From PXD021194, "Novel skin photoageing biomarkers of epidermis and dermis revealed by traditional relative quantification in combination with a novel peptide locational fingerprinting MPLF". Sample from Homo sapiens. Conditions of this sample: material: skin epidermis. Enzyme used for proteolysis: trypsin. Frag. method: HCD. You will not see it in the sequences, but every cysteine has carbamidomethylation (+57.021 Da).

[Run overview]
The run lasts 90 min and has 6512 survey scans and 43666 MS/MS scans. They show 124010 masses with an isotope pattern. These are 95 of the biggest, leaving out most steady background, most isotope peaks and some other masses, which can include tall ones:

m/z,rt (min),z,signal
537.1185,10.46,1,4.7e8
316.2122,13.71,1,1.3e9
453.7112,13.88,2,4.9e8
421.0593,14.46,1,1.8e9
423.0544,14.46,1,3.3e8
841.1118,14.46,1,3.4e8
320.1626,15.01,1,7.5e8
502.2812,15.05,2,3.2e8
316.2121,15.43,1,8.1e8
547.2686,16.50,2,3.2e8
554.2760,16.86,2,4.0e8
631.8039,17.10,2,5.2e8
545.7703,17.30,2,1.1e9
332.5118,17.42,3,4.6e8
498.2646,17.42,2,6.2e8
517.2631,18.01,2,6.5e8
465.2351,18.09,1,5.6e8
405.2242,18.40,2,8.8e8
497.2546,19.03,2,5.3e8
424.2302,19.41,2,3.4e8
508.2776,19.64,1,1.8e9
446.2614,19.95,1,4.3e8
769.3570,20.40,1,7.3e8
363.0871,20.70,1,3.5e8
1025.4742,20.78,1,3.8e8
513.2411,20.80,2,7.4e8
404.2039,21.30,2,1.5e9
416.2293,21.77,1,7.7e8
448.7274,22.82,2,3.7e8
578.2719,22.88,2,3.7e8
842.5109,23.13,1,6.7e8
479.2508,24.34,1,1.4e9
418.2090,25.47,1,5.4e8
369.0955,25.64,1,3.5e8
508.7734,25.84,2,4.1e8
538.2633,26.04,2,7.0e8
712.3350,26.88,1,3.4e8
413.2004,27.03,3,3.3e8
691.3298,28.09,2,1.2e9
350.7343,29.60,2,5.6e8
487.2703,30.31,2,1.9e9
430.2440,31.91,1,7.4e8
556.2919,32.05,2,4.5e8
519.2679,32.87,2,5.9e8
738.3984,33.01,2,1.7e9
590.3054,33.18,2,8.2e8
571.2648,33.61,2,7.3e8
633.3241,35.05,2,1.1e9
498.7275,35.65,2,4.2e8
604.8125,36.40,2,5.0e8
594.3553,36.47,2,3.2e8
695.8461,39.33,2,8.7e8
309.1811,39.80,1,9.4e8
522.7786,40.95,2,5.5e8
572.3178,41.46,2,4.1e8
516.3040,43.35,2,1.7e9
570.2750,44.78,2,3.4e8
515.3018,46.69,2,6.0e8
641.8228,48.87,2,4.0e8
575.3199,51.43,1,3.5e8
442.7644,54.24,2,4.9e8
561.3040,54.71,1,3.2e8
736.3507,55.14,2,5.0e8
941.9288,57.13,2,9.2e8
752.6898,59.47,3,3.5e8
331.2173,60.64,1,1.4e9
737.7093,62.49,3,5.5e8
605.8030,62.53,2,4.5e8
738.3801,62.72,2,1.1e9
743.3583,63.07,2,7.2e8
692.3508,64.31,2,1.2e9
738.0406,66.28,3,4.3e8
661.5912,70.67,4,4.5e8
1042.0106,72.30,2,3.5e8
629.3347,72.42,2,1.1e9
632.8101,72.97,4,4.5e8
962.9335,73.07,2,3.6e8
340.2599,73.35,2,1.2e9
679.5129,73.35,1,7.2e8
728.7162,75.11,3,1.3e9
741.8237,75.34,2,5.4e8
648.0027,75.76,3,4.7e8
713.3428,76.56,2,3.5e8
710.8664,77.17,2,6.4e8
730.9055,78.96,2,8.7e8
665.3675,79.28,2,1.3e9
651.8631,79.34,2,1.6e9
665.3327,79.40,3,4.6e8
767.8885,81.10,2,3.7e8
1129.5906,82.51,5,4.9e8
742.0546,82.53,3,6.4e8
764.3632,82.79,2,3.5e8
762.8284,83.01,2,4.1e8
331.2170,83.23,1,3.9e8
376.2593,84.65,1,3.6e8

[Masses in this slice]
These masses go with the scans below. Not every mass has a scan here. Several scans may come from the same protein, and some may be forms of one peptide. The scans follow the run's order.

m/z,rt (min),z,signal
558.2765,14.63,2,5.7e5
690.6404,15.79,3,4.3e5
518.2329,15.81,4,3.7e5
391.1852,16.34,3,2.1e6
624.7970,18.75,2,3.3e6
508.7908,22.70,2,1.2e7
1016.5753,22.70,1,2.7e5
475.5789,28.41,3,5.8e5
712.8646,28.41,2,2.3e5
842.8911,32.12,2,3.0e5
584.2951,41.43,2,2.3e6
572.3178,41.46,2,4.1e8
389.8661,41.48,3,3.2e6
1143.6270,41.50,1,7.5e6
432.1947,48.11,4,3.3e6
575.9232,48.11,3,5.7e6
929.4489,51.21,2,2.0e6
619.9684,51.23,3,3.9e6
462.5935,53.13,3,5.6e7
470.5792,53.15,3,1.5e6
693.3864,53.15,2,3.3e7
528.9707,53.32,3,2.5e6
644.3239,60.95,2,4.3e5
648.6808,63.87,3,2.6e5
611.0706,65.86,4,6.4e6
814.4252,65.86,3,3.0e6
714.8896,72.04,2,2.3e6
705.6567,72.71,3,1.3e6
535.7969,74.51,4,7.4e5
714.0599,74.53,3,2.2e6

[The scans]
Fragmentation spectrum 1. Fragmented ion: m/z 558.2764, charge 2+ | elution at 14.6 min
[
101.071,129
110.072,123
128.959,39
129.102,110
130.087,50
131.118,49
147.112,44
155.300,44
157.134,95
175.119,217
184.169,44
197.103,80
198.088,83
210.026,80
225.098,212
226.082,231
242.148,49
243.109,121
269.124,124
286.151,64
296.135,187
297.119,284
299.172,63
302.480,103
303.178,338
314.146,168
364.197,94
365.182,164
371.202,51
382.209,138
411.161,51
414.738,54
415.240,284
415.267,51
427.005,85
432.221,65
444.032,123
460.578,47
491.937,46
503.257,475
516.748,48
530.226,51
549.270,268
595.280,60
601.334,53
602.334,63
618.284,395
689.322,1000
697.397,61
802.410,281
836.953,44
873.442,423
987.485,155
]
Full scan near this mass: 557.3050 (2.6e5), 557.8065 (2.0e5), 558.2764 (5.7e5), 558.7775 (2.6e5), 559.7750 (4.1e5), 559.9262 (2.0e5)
Annotated peaks: 175.119 y1 +R | 303.178 y2 +Q | 432.221 y3 +E | 503.257 y4 +A | 618.284 y5 +D | 689.322 y6 +A | 802.410 y7 +I | 873.442 y8 +A | 987.485 y9 +N | 243.109 b2 +QN | 314.146 b3 +A | 225.098 b2-H2O | 226.082 b2-NH3 | 296.135 b3-H2O | 297.119 b3-NH3 | 595.280 b6-H2O | 101.071 a1 | 286.151 a3 | 549.270 prec-H2O++ | 299.172 int NAI
Interpretation: QNAIADAEQR (confidence 0.99)
From: Keratin, type II cytoskeletal 5 (KRT5, P13647) (or a close relative)

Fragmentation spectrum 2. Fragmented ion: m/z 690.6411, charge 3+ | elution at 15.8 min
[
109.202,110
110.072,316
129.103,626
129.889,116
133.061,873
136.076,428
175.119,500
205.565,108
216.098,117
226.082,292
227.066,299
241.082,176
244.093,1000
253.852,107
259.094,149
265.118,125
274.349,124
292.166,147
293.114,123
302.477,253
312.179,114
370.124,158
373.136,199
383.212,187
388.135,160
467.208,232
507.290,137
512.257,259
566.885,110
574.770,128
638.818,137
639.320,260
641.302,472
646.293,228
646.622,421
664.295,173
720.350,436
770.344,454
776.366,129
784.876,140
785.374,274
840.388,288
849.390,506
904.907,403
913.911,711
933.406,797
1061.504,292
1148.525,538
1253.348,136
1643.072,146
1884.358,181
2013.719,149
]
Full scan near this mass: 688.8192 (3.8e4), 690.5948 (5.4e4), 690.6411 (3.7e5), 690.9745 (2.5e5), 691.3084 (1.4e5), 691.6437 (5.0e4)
Annotated peaks: 175.119 y1 +R | 312.179 y2 +H | 383.212 y3 +A | 512.257 y4 +E | 641.302 y5 +E | 770.344 y6 +E | 933.406 y7 +Y | 467.208 y7++ | 1061.504 y8 +K | 1148.525 y9 +S | 574.770 y9++ | 638.818 y10++ +K | 720.350 y11++ +Y | 784.876 y12++ +E | 849.390 y13++ +E | 913.911 y14++ +E | 244.093 b2 +DQ | 373.136 b3 +E | 840.388 y13-H2O++ | 904.907 y14-H2O++ | 226.082 b2-H2O | 227.066 b2-NH3 | 216.098 a2 | 241.082 int EE-H2O | 259.094 int EE | 265.118 int EY-CO | 292.166 int YK | 293.114 int EY | 370.124 int EEE-H2O | 388.135 int EEE | 507.290 int YKSK | 110.072 imm(H) | 136.076 imm(Y)
Interpretation: DQEEEYKSKYEEEAHR (confidence 0.99)
From: Keratin, type II cytoskeletal 78 (KRT78, Q8N1N4) (or a close relative)

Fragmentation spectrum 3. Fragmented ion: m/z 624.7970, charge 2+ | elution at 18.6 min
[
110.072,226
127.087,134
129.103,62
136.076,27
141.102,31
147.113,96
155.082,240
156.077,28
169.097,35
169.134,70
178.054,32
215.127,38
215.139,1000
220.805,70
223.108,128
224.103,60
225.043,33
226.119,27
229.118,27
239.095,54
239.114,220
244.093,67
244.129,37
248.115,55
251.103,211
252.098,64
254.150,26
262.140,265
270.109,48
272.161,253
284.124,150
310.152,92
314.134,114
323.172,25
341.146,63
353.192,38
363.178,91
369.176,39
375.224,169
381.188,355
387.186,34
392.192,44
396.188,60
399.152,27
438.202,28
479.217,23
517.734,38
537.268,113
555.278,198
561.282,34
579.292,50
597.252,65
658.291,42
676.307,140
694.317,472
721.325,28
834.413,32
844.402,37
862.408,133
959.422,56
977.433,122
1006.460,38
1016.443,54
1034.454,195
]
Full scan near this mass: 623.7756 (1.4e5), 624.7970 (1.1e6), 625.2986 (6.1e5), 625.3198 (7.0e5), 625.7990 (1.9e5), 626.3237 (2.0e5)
Annotated peaks: 215.139 y2 +PV | 272.161 y3 +G | 387.186 y4 +D | 555.278 y6 +PA | 239.114 b2 +HT | 310.152 b3 +A | 381.188 b4 +A | 579.292 b6 +PT | 694.317 b7 +D | 396.188 b8++ +P | 862.408 b9 +A | 977.433 b10 +D | 1034.454 b11 +G | 517.734 b11++ | 254.150 y3-H2O | 369.176 y4-H2O | 537.268 y6-H2O | 363.178 b4-H2O | 561.282 b6-H2O | 676.307 b7-H2O | 844.402 b9-H2O | 959.422 b10-H2O | 1016.443 b11-H2O | 353.192 a4 | 834.413 a9 | 1006.460 a11 | 127.087 int GP-CO | 141.102 int AP-CO | 155.082 int GP | 169.097 int AP | 226.119 int TAA-H2O | 244.093 int ADG | 244.129 int TAA | 270.109 int DGP | 284.124 int DPA | 314.134 int PTD | 341.146 int PADG | 399.152 int DPAD | 438.202 int PADGP | 597.252 int PTDPAD | 110.072 imm(H)
Interpretation: HTAAPTDPADGPV (confidence 0.99)
From: Proteolipid protein 2 (PLP2, Q04941)

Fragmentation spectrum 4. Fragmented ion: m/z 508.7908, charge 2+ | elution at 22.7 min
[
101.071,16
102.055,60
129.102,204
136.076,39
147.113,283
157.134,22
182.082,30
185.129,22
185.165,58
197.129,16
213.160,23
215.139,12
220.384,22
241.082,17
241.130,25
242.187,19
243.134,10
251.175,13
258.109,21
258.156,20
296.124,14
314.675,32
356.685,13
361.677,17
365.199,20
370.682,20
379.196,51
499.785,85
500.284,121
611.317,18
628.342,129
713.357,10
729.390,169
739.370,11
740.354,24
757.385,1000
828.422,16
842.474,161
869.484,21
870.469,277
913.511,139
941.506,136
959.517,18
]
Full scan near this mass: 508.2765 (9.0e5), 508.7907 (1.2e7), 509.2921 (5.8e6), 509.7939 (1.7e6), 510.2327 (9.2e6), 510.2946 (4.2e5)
Annotated peaks: 147.113 y1 +K | 258.156 b2 +TR | 500.284 b4 +LE | 628.342 b5 +Q | 314.675 b5++ | 757.385 b6 +E | 379.196 b6++ | 870.469 b7 +L | 129.102 y1-H2O | 242.187 y2-H2O | 241.130 b2-NH3 | 611.317 b5-NH3 | 739.370 b6-H2O | 740.354 b6-NH3 | 370.682 b6-NH3++ | 729.390 a6 | 842.474 a7 | 499.785 prec-H2O++ | 215.139 int LE-CO | 243.134 int LE | 258.109 int EQ | 101.071 imm(Q) | 102.055 imm(E)
Interpretation: TRLEQELK (confidence 0.98)
From: Angiomotin-like protein 2 (AMOTL2, Q9Y2J4)

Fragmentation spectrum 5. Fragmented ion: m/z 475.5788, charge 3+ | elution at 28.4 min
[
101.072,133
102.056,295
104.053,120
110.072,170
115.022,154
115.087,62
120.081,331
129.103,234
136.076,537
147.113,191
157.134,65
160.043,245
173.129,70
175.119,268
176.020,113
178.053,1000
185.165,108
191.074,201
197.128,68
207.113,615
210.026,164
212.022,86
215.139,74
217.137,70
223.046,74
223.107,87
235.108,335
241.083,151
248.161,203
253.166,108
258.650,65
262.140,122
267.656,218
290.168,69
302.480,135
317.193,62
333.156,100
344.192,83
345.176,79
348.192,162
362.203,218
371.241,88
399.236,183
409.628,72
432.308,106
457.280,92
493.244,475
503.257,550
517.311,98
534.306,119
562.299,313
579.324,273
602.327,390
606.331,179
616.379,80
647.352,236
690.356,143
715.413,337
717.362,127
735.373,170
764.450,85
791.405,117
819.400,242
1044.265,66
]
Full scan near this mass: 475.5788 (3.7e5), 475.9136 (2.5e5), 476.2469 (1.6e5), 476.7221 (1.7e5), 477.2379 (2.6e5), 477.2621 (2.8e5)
Annotated peaks: 147.113 y1 +K | 248.161 y2 +T | 362.203 y3 +N | 493.244 y4 +M | 606.331 y5 +L | 735.373 y6 +E | 399.236 b3 +LRE | 562.299 b4 +Y | 690.356 b5 +Q | 819.400 b6 +E | 129.103 y1-H2O | 344.192 y3-H2O | 345.176 y3-NH3 | 717.362 y6-H2O | 253.166 b2-NH3 | 371.241 a3 | 534.306 a4 | 791.405 a6 | 101.072 imm(Q) | 102.056 imm(E) | 104.053 imm(M) | 136.076 imm(Y)
Interpretation: LREYQELMNTK (confidence 0.99)
From: Keratin, type II cytoskeletal 5 (KRT5, P13647) (or a close relative)

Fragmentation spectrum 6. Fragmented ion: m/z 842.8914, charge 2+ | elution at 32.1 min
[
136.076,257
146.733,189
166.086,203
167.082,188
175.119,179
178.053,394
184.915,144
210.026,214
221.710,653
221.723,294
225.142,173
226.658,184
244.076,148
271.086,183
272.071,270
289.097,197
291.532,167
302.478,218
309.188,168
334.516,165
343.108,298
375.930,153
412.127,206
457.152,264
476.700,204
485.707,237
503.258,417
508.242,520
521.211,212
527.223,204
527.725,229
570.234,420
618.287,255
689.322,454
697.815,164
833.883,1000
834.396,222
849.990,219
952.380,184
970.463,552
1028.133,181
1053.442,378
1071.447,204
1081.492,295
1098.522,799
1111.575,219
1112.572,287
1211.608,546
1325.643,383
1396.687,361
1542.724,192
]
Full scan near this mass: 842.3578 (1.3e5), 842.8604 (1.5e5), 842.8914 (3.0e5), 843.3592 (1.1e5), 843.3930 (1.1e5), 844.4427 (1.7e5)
Compared with scan 1, this peptide measures about 569.23 Da heavier. Shared peaks include scan 1's y1, y4, y5 and y6.
Annotated peaks: 175.119 y1 +R | 503.258 y4 +AEQ | 618.287 y5 +D | 689.322 y6 +A | 970.463 y9 +N[Ammonia-loss]AI | 1098.522 y10 +Q | 1211.608 y11 +L | 1325.643 y12 +N | 1396.687 y13 +A | 289.097 b2 +QC | 1081.492 y10-NH3 | 271.086 b2-H2O | 272.071 b2-NH3 | 343.108 b3-NH3 | 457.152 b4-NH3 | 570.234 b5-NH3 | 833.883 prec-H2O++
Interpretation: QCANLQN[Ammonia-loss]AIADAEQR (confidence 0.70)
From: Keratin, type II cytoskeletal 5 (KRT5, P13647) (or a close relative), if the peptide is right

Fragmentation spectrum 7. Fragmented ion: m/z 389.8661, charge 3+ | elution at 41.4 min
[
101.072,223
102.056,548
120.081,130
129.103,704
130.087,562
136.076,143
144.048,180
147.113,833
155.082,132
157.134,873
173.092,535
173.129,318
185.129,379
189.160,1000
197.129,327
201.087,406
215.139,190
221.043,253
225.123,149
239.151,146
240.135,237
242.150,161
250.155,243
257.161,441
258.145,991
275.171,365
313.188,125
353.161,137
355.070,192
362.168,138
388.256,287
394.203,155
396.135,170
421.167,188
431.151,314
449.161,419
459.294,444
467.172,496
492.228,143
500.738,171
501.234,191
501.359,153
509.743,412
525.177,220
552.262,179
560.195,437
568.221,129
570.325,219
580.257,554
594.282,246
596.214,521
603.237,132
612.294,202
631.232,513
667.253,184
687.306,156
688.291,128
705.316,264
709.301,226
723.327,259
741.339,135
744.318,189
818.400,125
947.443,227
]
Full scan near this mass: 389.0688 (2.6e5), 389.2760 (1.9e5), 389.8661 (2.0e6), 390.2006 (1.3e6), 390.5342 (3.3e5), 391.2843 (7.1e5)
Annotated peaks: 147.113 y1 +K | 275.171 y2 +Q | 388.256 y3 +L | 459.294 y4 +A | 741.339 y6 +E[Cation:Al]E | 185.129 b2 +LA | 580.257 b5 +ELE[Cation:Al] | 709.301 b6 +E | 129.103 y1-H2O | 130.087 y1-NH3 | 257.161 y2-H2O | 258.145 y2-NH3 | 570.325 y5-H2O | 723.327 y6-H2O | 362.168 y6-H2O++ | 157.134 a2 | 552.262 a5 | 313.188 int ALQ | 396.135 int ELE[Cation:Al] | 467.172 int AELE[Cation:Al] | 525.177 int ELE[Cation:Al]E | 101.072 imm(Q) | 102.056 imm(E)
Interpretation: LAELEEALQK with an aluminium ion in place of three protons (+23.958 Da); the site is not settled (confidence 0.90)
From: Keratin, type II cytoskeletal 5 (KRT5, P13647) (or a close relative)

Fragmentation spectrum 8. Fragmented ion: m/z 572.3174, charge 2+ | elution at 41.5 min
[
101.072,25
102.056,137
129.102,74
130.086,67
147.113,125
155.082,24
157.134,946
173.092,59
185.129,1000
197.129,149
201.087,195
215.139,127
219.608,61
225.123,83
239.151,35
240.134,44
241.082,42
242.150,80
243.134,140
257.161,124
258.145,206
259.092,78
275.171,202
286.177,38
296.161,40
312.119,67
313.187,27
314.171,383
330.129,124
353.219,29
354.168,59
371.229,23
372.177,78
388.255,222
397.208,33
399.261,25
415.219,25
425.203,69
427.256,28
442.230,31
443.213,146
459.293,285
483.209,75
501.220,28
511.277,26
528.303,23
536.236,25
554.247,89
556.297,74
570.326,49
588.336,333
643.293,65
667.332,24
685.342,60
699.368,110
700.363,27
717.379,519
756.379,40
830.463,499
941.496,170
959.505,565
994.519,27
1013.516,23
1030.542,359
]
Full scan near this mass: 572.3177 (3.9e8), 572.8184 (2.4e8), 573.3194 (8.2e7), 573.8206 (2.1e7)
Relative to scan 7, the neutral mass is about 23.96 Da lighter. Recurring here: scan 7's b2, y1, y2, y3 and y4. Shifted by that mass: scan 7's b5 to 556.297, b6 to 685.342, y6 to 717.379.
Annotated peaks: 147.113 y1 +K | 275.171 y2 +Q | 388.255 y3 +L | 459.293 y4 +A | 588.336 y5 +E | 717.379 y6 +E | 830.463 y7 +L | 959.505 y8 +E | 1030.542 y9 +A | 185.129 b2 +LA | 314.171 b3 +E | 427.256 b4 +L | 556.297 b5 +E | 685.342 b6 +E | 756.379 b7 +A | 129.102 y1-H2O | 130.086 y1-NH3 | 257.161 y2-H2O | 258.145 y2-NH3 | 371.229 y3-NH3 | 570.326 y5-H2O | 699.368 y6-H2O | 941.496 y8-H2O | 1013.516 y9-NH3 | 296.161 b3-H2O | 667.332 b6-H2O | 157.134 a2 | 286.177 a3 | 399.261 a4 | 528.303 a5 | 173.092 int AE-CO | 201.087 int AE | 215.139 int EL-CO | 225.123 int EL-H2O | 241.082 int EE-H2O | 242.150 int LQ | 243.134 int EL | 259.092 int EE | 312.119 int EEA-H2O | 313.187 int ALQ | 330.129 int EEA | 354.168 int ELE-H2O | 372.177 int ELE | 442.230 int EALQ | 443.213 int AELE | 501.220 int ELEE | 101.072 imm(Q) | 102.056 imm(E)
Interpretation: LAELEEALQK (confidence 0.99)
From: Keratin, type II cytoskeletal 5 (KRT5, P13647) (or a close relative)

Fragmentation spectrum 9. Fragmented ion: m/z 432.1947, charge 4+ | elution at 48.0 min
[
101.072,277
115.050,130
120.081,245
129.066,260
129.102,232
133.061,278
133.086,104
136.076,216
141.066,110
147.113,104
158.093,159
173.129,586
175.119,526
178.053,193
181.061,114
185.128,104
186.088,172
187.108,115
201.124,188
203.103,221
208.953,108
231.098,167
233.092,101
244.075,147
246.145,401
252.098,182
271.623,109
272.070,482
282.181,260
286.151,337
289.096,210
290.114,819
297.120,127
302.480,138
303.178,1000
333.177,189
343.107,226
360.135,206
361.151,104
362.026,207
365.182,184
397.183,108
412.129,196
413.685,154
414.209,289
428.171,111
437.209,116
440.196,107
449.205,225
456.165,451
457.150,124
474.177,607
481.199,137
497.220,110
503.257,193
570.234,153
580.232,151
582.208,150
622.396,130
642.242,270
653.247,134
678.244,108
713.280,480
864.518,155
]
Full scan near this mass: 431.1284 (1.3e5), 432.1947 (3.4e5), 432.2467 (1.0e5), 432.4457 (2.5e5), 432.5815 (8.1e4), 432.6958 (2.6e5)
Relative to scan 1, the neutral mass is about 610.21 Da heavier. The peaks in common include that scan's y1, y2 and y4.
Annotated peaks: 175.119 y1 +R | 303.178 y2 +Q | 503.257 y4 +AE | 642.242 y5 +D[Cation:Al] | 713.280 y6 +A | 413.685 y7++ +I | 449.205 y8++ +A | 289.096 b2 +QC | 360.135 b3 +A | 474.177 b4 +N | 158.093 y1-NH3 | 286.151 y2-NH3 | 414.209 y3-H2O | 440.196 y8-H2O++ | 497.220 y9-H2O++ | 272.070 b2-NH3 | 343.107 b3-NH3 | 456.165 b4-H2O | 457.150 b4-NH3 | 570.234 b5-NH3 | 101.072 a1 | 185.128 int AI | 186.088 int AN
Interpretation: QCANLQNAIADAEQR, carrying an aluminium ion in place of three protons (+23.958 Da) at an undetermined site (confidence 0.90)
From: Keratin, type II cytoskeletal 5 (KRT5, P13647) (or a close relative)

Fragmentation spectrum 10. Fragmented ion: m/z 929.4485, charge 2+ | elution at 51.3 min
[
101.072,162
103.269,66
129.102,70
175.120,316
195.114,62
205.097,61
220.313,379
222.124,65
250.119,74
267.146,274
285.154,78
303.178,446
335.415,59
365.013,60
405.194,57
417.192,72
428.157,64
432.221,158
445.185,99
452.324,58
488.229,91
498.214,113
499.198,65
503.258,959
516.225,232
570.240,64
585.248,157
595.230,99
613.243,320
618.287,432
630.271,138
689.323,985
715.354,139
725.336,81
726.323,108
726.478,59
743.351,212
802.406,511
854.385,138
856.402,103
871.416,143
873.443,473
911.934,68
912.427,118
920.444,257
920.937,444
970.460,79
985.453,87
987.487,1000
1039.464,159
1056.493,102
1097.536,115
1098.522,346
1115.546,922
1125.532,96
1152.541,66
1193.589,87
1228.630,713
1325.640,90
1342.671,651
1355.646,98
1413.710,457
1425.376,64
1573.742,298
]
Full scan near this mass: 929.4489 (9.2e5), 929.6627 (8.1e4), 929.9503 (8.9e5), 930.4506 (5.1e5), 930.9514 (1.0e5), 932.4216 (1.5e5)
Relative to scan 1, the neutral mass is about 742.34 Da heavier. Shared peaks include scan 1's y2, y3, y4, y5, y6, y7, y8 and y9. Shifted by that mass: scan 1's b2 to 985.453 (b8 here), b3 to 1056.493 (b9 here).
Annotated peaks: 175.120 y1 +R | 303.178 y2 +Q | 432.221 y3 +E | 503.258 y4 +A | 618.287 y5 +D | 689.323 y6 +A | 802.406 y7 +I | 873.443 y8 +A | 987.487 y9 +N | 1115.546 y10 +Q | 1228.630 y11 +L | 1342.671 y12 +N | 1413.710 y13 +A | 1573.742 y14 +C | 285.154 b2 +[Formyl]-KQ | 445.185 b3 +C | 516.225 b4 +A | 630.271 b5 +N | 743.351 b6 +L | 871.416 b7 +Q | 985.453 b8 +N | 1056.493 b9 +A | 1355.646 b12 +IAD | 970.460 y9-NH3 | 1097.536 y10-H2O | 1098.522 y10-NH3 | 1325.640 y12-NH3 | 267.146 b2-H2O | 428.157 b3-NH3 | 498.214 b4-H2O | 499.198 b4-NH3 | 613.243 b5-NH3 | 725.336 b6-H2O | 726.323 b6-NH3 | 854.385 b7-NH3 | 1039.464 b9-NH3 | 1152.541 b10-NH3 | 129.102 a1 | 417.192 a3 | 488.229 a4 | 715.354 a6 | 920.444 prec-H2O++ | 920.937 prec-NH3++ | 101.072 imm(Q)
Interpretation: [Formyl]-KQCANLQNAIADAEQR (confidence 0.90)
From: Keratin, type II cytoskeletal 5 (KRT5, P13647) (or a close relative)

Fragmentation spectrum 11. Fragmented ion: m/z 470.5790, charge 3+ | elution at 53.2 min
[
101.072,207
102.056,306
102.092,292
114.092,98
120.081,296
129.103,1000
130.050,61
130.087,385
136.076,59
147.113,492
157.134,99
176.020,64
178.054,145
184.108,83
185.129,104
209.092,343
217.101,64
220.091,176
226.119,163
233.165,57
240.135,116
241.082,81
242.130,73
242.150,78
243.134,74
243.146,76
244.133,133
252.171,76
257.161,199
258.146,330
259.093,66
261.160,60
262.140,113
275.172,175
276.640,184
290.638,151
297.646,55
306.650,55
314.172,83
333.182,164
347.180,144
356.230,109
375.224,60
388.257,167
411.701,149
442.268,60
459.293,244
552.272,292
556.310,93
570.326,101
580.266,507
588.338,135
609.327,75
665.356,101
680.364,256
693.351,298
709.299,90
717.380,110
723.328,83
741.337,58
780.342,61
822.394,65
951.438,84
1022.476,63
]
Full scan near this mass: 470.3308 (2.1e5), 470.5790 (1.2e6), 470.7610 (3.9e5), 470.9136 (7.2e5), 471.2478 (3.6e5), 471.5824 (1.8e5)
Relative to scan 7, the neutral mass is about 242.14 Da heavier. Shared peaks include that scan's y1, y2, y3 and y4. Shifted by that mass: scan 7's b5 to 822.394 (b7 here), b6 to 951.438 (b8 here).
Annotated peaks: 147.113 y1 +K | 275.172 y2 +Q | 388.257 y3 +L | 459.293 y4 +A | 588.338 y5 +E | 717.380 y6 +E | 243.146 b2 +NK | 356.230 b3 +L | 580.266 b5 +AE[Cation:Al] | 290.638 b5++ | 693.351 b6 +L | 347.180 b6++ | 822.394 b7 +E | 411.701 b7++ | 951.438 b8 +E | 1022.476 b9 +A | 129.103 y1-H2O | 130.087 y1-NH3 | 257.161 y2-H2O | 258.146 y2-NH3 | 442.268 y4-NH3 | 570.326 y5-H2O | 226.119 b2-NH3 | 552.272 a5 | 665.356 a6 | 314.172 int EAL | 101.072 imm(Q) | 102.056 imm(E)
Interpretation: NKLAELEEALQK with an aluminium ion in place of three protons (+23.958 Da); the site is not settled (confidence 0.90)
From: Keratin, type II cytoskeletal 5 (KRT5, P13647) (or a close relative)

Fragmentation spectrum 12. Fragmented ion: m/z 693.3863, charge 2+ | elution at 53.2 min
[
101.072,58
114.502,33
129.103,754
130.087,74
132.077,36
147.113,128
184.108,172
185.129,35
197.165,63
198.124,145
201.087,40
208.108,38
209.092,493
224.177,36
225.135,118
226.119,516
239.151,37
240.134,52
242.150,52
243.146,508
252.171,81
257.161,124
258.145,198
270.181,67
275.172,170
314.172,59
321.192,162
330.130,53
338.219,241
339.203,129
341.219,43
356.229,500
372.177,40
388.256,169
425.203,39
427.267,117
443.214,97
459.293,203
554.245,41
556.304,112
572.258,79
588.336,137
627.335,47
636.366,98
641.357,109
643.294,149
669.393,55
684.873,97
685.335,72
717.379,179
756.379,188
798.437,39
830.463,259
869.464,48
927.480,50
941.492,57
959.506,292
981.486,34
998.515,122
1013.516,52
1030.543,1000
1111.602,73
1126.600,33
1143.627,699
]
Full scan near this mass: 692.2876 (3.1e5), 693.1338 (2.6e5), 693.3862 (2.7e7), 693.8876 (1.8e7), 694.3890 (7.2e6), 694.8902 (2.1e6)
Relative to scan 11, the neutral mass is about 23.96 Da lighter. The peaks in common include scan 11's b2, b3, y1, y2, y3, y4, y5 and y6. Shifted by that mass: scan 11's b5 to 556.304, b6 to 669.393, b7 to 798.437, b8 to 927.480, b9 to 998.515.
Annotated peaks: 147.113 y1 +K | 275.172 y2 +Q | 388.256 y3 +L | 459.293 y4 +A | 588.336 y5 +E | 717.379 y6 +E | 830.463 y7 +L | 959.506 y8 +E | 1030.543 y9 +A | 1143.627 y10 +L | 636.366 y11++ +K | 243.146 b2 +NK | 356.229 b3 +L | 427.267 b4 +A | 556.304 b5 +E | 669.393 b6 +L | 798.437 b7 +E | 927.480 b8 +E | 998.515 b9 +A | 1111.602 b10 +L | 129.103 y1-H2O | 130.087 y1-NH3 | 257.161 y2-H2O | 258.145 y2-NH3 | 941.492 y8-H2O | 1013.516 y9-NH3 | 1126.600 y10-NH3 | 225.135 b2-H2O | 226.119 b2-NH3 | 338.219 b3-H2O | 339.203 b3-NH3 | 981.486 b9-NH3 | 684.873 prec-NH3++ | 185.129 int LA | 201.087 int AE | 242.150 int LQ | 314.172 int LAE | 330.130 int EEA | 372.177 int ELE | 443.214 int AELE | 101.072 imm(Q)
Interpretation: NKLAELEEALQK (confidence 0.99)
From: Keratin, type II cytoskeletal 5 (KRT5, P13647) (or a close relative)

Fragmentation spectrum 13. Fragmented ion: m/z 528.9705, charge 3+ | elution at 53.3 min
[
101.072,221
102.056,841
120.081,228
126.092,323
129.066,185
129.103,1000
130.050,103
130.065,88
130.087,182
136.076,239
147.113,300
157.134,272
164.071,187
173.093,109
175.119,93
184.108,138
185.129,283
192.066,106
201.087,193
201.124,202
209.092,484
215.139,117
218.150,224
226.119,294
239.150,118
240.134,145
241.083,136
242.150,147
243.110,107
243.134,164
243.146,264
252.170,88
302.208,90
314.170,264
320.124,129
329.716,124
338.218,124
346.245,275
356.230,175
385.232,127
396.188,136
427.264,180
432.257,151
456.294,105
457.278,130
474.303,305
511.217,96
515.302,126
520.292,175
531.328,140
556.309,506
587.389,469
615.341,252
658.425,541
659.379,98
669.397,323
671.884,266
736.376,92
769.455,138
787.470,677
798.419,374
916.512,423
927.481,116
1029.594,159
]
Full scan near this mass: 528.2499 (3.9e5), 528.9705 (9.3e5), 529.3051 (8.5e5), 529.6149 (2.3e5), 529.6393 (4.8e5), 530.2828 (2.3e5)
Relative to scan 12, the neutral mass is about 199.13 Da heavier. Shared peaks include scan 12's b2, b3, b4, b5, b6, b8 and y1. Shifted by that mass: scan 12's y2 to 474.303 (y4 here), y3 to 587.389 (y5 here), y4 to 658.425 (y6 here), y5 to 787.470 (y7 here), y6 to 916.512 (y8 here).
Annotated peaks: 147.113 y1 +K | 218.150 y2 +A | 346.245 y3 +K | 474.303 y4 +Q | 587.389 y5 +L | 658.425 y6 +A | 329.716 y6++ | 787.470 y7 +E | 916.512 y8 +E | 1029.594 y9 +L | 515.302 y9++ | 615.341 y11++ +AE | 671.884 y12++ +L | 243.146 b2 +NK | 356.230 b3 +L | 427.264 b4 +A | 556.309 b5 +E | 669.397 b6 +L | 927.481 b8 +EE | 129.103 y1-H2O | 130.087 y1-NH3 | 201.124 y2-NH3 | 456.294 y4-H2O | 457.278 y4-NH3 | 769.455 y7-H2O | 385.232 y7-H2O++ | 226.119 b2-NH3 | 338.218 b3-H2O | 157.134 int LA-CO | 173.093 int AE-CO | 185.129 int LA | 201.087 int AE | 215.139 int EL-CO | 242.150 int LQ | 243.134 int EL | 314.170 int LAE | 101.072 imm(Q) | 102.056 imm(E)
Interpretation: NKLAELEEALQKAK (confidence 0.99)
From: Keratin, type II cytoskeletal 5 (KRT5, P13647) (or a close relative)

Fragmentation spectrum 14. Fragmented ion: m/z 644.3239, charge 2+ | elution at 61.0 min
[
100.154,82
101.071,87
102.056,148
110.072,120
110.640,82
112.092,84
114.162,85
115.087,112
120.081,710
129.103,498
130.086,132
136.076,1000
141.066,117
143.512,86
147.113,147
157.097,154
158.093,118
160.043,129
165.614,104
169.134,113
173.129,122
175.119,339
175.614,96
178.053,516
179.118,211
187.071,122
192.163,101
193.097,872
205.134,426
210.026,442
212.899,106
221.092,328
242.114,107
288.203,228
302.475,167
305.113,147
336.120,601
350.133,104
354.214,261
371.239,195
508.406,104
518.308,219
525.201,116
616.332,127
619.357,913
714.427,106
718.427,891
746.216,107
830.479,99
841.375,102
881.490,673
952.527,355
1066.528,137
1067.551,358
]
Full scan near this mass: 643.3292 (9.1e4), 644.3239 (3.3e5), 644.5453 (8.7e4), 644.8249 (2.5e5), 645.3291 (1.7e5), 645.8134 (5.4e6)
Annotated peaks: 175.119 y1 +R | 371.239 y3 +PV | 518.308 y4 +F | 619.357 y5 +T | 718.427 y6 +V | 881.490 y7 +Y | 952.527 y8 +A | 1067.551 y9 +D | 221.092 b2 +GY | 336.120 b3 +D | 158.093 y1-NH3 | 354.214 y3-NH3 | 193.097 a2 | 187.071 int DA | 350.133 int YDA | 120.081 imm(F) | 136.076 imm(Y)
Interpretation: GYDAYVTFPVR (confidence 0.99)
From: Proteolipid protein 2 (PLP2, Q04941)

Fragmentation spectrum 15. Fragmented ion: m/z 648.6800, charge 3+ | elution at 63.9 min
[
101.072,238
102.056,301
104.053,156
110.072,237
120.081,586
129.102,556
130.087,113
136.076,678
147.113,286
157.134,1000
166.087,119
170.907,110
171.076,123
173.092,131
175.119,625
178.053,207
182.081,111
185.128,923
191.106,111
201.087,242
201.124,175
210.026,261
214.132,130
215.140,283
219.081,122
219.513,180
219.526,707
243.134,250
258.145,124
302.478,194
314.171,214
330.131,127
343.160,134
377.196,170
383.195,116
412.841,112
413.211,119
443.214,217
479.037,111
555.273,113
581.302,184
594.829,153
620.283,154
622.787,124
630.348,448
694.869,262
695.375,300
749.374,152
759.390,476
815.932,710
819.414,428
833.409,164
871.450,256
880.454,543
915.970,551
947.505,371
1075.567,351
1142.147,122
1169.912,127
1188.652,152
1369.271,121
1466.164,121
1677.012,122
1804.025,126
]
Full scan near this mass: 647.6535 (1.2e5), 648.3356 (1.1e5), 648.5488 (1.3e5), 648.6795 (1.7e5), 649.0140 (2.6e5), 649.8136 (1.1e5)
Relative to scan 8, this peptide measures about 800.40 Da heavier. The peaks in common include scan 8's b2 and b3. Shifted by that mass: scan 8's y1 to 947.505 (y8 here), y2 to 1075.567 (y9 here), y3 to 1188.652 (y10 here).
Annotated peaks: 175.119 y1 +R | 377.196 y3 +MA | 620.283 y5 +QD | 819.414 y7 +AK | 947.505 y8 +K | 1075.567 y9 +Q | 1188.652 y10 +L | 594.829 y10++ | 630.348 y11++ +A | 694.869 y12++ +E | 759.390 y13++ +E | 815.932 y14++ +L | 880.454 y15++ +E | 915.970 y16++ +A | 185.128 b2 +LA | 314.171 b3 +E | 871.450 y15-H2O++ | 157.134 a2 | 173.092 int AE-CO | 201.087 int AE | 215.140 int EL-CO | 243.134 int EL | 330.131 int EEA | 443.214 int AELE | 101.072 imm(Q) | 102.056 imm(E) | 104.053 imm(M) | 695.375 y12++ M+1
Interpretation: LAELEEALQKAKQDMAR (confidence 0.99)
From: Keratin, type II cytoskeletal 5 (KRT5, P13647) (or a close relative)

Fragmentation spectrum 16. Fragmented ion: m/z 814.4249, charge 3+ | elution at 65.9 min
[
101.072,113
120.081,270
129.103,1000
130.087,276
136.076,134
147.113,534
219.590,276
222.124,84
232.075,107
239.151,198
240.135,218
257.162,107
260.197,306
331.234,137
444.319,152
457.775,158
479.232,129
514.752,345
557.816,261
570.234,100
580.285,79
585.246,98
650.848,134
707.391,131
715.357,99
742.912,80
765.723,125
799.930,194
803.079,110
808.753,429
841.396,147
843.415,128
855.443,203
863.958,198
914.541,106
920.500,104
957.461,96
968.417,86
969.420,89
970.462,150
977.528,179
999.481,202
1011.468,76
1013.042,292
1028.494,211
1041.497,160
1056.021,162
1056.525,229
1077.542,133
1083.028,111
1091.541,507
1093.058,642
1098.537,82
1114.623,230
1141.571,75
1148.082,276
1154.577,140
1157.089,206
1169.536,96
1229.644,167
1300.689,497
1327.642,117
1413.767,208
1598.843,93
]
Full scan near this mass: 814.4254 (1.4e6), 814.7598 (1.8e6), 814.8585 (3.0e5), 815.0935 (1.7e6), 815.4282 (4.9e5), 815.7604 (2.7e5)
Annotated peaks: 147.113 y1 +K | 260.197 y2 +L | 331.234 y3 +A | 444.319 y4 +L | 914.541 y8 | 457.775 y8++ | 1114.623 y10 +AE | 557.816 y10++ | 1229.644 y11 +D | 1300.689 y12 +A | 650.848 y12++ | 1413.767 y13 +I | 707.391 y13++ | 742.912 y14++ +A | 1598.843 y15 +N | 799.930 y15++ | 863.958 y16++ +Q | 920.500 y17++ +L | 977.528 y18++ +N | 1013.042 y19++ +A | 1093.058 y20++ +C | 1157.089 y21++ +Q | 257.162 b2 +KQ | 715.357 b6 | 843.415 b7 +Q | 957.461 b8 +N | 479.232 b8++ | 1028.494 b9 +A | 514.752 b9++ | 1141.571 b10 +I | 1327.642 b12 +AD | 999.481 b18++ | 1056.021 b19++ +L | 1091.541 b20++ +A | 1148.082 b21++ +L | 129.103 y1-H2O | 130.087 y1-NH3 | 855.443 y16-NH3++ | 239.151 b2-H2O | 240.135 b2-NH3 | 585.246 b5-NH3 | 1011.468 b9-NH3 | 1083.028 b20-NH3++ | 808.753 prec-NH3+++ | 232.075 int CA | 101.072 imm(Q) | 1056.525 b19++ M+1
Interpretation: KQCANLQNAIADAEQRGELALK (confidence 0.99)
From: Keratin, type II cytoskeletal 5 (KRT5, P13647) (or a close relative)

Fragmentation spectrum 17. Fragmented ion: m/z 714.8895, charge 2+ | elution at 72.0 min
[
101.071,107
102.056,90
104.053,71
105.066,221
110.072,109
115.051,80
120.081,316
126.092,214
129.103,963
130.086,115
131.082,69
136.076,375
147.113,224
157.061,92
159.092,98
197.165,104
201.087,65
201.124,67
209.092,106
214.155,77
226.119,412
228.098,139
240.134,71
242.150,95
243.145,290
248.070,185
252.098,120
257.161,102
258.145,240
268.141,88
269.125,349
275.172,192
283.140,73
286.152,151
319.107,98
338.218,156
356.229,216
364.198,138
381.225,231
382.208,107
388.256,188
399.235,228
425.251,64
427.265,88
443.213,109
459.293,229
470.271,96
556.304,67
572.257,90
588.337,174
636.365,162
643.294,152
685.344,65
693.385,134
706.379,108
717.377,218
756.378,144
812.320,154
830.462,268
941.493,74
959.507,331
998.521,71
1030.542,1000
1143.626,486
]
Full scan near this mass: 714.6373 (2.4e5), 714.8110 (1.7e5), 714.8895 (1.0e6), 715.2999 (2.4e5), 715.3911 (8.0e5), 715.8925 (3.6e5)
Relative to scan 12, this peptide measures about 43.01 Da heavier. The peaks in common include that scan's y4, y5, y6, y7, y8, y9, y10 and y11++. Moved by the same mass: scan 12's b2 to 286.152, b3 to 399.235, b4 to 470.271.
Annotated peaks: 147.113 y1 +K | 275.172 y2 +Q | 388.256 y3 +L | 459.293 y4 +A | 588.337 y5 +E | 717.377 y6 +E | 830.462 y7 +L | 959.507 y8 +E | 1030.542 y9 +A | 1143.626 y10 +L | 636.365 y11++ +K | 286.152 b2 +[Carbamyl]-NK | 399.235 b3 +L | 470.271 b4 +A | 129.103 y1-H2O | 130.086 y1-NH3 | 257.161 y2-H2O | 258.145 y2-NH3 | 941.493 y8-H2O | 268.141 b2-H2O | 269.125 b2-NH3 | 381.225 b3-H2O | 382.208 b3-NH3 | 706.379 prec-NH3++ | 201.087 int AE | 214.155 int LQ-CO | 242.150 int LQ | 443.213 int AELE | 101.071 imm(Q) | 102.056 imm(E)
Interpretation: [Carbamyl]-NKLAELEEALQK (confidence 0.80) / NK[Carbamyl]LAELEEALQK (confidence 0.10)
Positional isomers that this scan does not fully resolve.
From: Keratin, type II cytoskeletal 5 (KRT5, P13647) (or a close relative)

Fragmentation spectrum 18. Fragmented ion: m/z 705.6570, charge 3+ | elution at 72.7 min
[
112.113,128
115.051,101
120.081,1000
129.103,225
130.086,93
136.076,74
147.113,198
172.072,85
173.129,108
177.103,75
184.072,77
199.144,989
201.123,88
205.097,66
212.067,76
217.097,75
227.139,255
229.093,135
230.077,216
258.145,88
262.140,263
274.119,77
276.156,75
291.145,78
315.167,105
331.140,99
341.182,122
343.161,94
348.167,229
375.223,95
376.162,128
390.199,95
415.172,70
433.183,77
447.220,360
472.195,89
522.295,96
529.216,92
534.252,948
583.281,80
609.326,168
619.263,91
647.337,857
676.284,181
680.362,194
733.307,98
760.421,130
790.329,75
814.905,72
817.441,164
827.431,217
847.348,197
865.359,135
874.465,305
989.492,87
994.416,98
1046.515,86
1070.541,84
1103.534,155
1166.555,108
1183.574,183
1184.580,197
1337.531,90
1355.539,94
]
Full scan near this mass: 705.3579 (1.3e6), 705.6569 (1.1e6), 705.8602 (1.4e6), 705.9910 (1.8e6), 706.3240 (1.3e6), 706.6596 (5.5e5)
Annotated peaks: 115.051 b2 +GG | 172.072 b3 +G | 229.093 b4 +G | 994.416 b16-H2O | 120.081 imm(F)
Interpretation: GGGGGGGGGGGGGRGGGGFHSGGNRGR selected as M+2 (confidence 0.45)
From: rRNA 2'-O-methyltransferase fibrillarin (FBL, P22087), if the peptide is right

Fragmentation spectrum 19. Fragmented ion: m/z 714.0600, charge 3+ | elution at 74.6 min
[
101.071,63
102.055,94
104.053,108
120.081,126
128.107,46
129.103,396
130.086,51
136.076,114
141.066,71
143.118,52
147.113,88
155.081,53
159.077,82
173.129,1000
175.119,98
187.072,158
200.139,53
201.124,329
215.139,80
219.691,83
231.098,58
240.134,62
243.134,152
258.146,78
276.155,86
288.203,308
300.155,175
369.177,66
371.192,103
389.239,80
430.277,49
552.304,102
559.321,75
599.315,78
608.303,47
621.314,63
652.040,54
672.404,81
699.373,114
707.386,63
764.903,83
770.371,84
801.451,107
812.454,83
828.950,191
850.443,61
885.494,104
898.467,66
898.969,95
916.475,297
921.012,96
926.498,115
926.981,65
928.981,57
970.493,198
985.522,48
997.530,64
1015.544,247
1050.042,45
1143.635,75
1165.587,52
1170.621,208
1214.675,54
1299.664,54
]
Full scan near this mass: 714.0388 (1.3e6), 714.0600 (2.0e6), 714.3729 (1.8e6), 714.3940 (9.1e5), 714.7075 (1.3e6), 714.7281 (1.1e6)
Annotated peaks: 175.119 y1 +R | 288.203 y2 +L | 430.277 y4 +AA | 559.321 y5 +E | 672.404 y6 +L | 801.451 y7 +E | 916.475 y8 +D | 1015.544 y9 +V | 1143.635 y10 +K | 1214.675 y11 +A | 707.386 y13++ +AQ | 764.903 y14++ +D | 828.950 y15++ +K | 885.494 y16++ +L | 921.012 y17++ +A | 652.040 y18+++ +L | 187.072 b2 +GE | 300.155 b3 +L | 371.192 b4 +A | 926.498 b9 | 997.530 b10 +A | 926.981 b18++ | 898.467 y8-H2O | 159.077 a2 | 101.071 imm(Q) | 102.055 imm(E)
Interpretation: GELALKDAQAKVDELEAALR (confidence 0.99)
From: Keratin, type II cytoskeletal 78 (KRT78, Q8N1N4) (or a close relative)

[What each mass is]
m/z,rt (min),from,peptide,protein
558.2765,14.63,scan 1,QNAIADAEQR,KRT5 (or a close relative)
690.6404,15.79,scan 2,DQEEEYKSKYEEEAHR,KRT78 (or a close relative)
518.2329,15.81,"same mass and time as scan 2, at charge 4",DQEEEYKSKYEEEAHR,KRT78 (or a close relative)
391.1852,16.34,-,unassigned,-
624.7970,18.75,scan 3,HTAAPTDPADGPV,PLP2
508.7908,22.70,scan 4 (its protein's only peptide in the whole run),TRLEQELK,AMOTL2 (rests on one peptide)
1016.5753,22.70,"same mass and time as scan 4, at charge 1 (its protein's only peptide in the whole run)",TRLEQELK,AMOTL2 (rests on one peptide)
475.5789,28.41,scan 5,LREYQELMNTK,KRT5 (or a close relative)
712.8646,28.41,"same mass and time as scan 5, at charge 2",LREYQELMNTK,KRT5 (or a close relative)
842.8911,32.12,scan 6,QCANLQN[Ammonia-loss]AIADAEQR (uncertain),"KRT5 (or a close relative), if the peptide is right"
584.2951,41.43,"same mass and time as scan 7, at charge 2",LAELEEALQK with an aluminium ion in place of three protons (+23.958 Da); the site is not settled,KRT5 (or a close relative)
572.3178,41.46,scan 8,LAELEEALQK,KRT5 (or a close relative)
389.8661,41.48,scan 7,LAELEEALQK + an aluminium ion in place of three protons (+23.958 Da) (site open),KRT5 (or a close relative)
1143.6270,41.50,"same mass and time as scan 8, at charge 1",LAELEEALQK,KRT5 (or a close relative)
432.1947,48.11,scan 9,QCANLQNAIADAEQR + an aluminium ion in place of three protons (+23.958 Da) (site open),KRT5 (or a close relative)
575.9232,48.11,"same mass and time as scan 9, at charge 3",QCANLQNAIADAEQR with an aluminium ion in place of three protons (+23.958 Da) (unlocalised),KRT5 (or a close relative)
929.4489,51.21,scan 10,[Formyl]-KQCANLQNAIADAEQR,KRT5 (or a close relative)
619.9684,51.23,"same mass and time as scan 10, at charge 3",[Formyl]-KQCANLQNAIADAEQR,KRT5 (or a close relative)
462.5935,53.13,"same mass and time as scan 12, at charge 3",NKLAELEEALQK,KRT5 (or a close relative)
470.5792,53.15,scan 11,NKLAELEEALQK + an aluminium ion in place of three protons (+23.958 Da) (site open),KRT5 (or a close relative)
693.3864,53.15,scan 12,NKLAELEEALQK,KRT5 (or a close relative)
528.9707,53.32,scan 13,NKLAELEEALQKAK,KRT5 (or a close relative)
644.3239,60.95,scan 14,GYDAYVTFPVR,PLP2
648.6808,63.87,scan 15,LAELEEALQKAKQDMAR,KRT5 (or a close relative)
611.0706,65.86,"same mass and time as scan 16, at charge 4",KQCANLQNAIADAEQRGELALK,KRT5 (or a close relative)
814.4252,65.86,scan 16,KQCANLQNAIADAEQRGELALK,KRT5 (or a close relative)
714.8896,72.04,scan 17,[Carbamyl]-NKLAELEEALQK (site uncertain),KRT5 (or a close relative)
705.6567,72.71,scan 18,GGGGGGGGGGGGGRGGGGFHSGGNRGR selected as M+2 (only a guess),"FBL, if the peptide is right"
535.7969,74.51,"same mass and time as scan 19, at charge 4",GELALKDAQAKVDELEAALR,KRT78 (or a close relative)
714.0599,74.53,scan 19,GELALKDAQAKVDELEAALR,KRT78 (or a close relative)

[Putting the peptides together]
- Scans 1, 5, 7, 8, 9, 10, 11, 12, 13, 15, 16 and 17: 9 peptides of Keratin, type II cytoskeletal 5 (KRT5, P13647). These scans cover residues 405-426, 430-448 and 450-460 of its 590 residues. Scan 6 may belong here too.
- Scans 2 and 19: 2 peptides of Keratin, type II cytoskeletal 78 (KRT78, Q8N1N4). These scans cover residues 192-207 and 364-383 of its 520 residues.
- Scans 3 and 14: 2 peptides of Proteolipid protein 2 (PLP2, Q04941). These scans cover residues 126-136 and 140-152 of its 152 residues.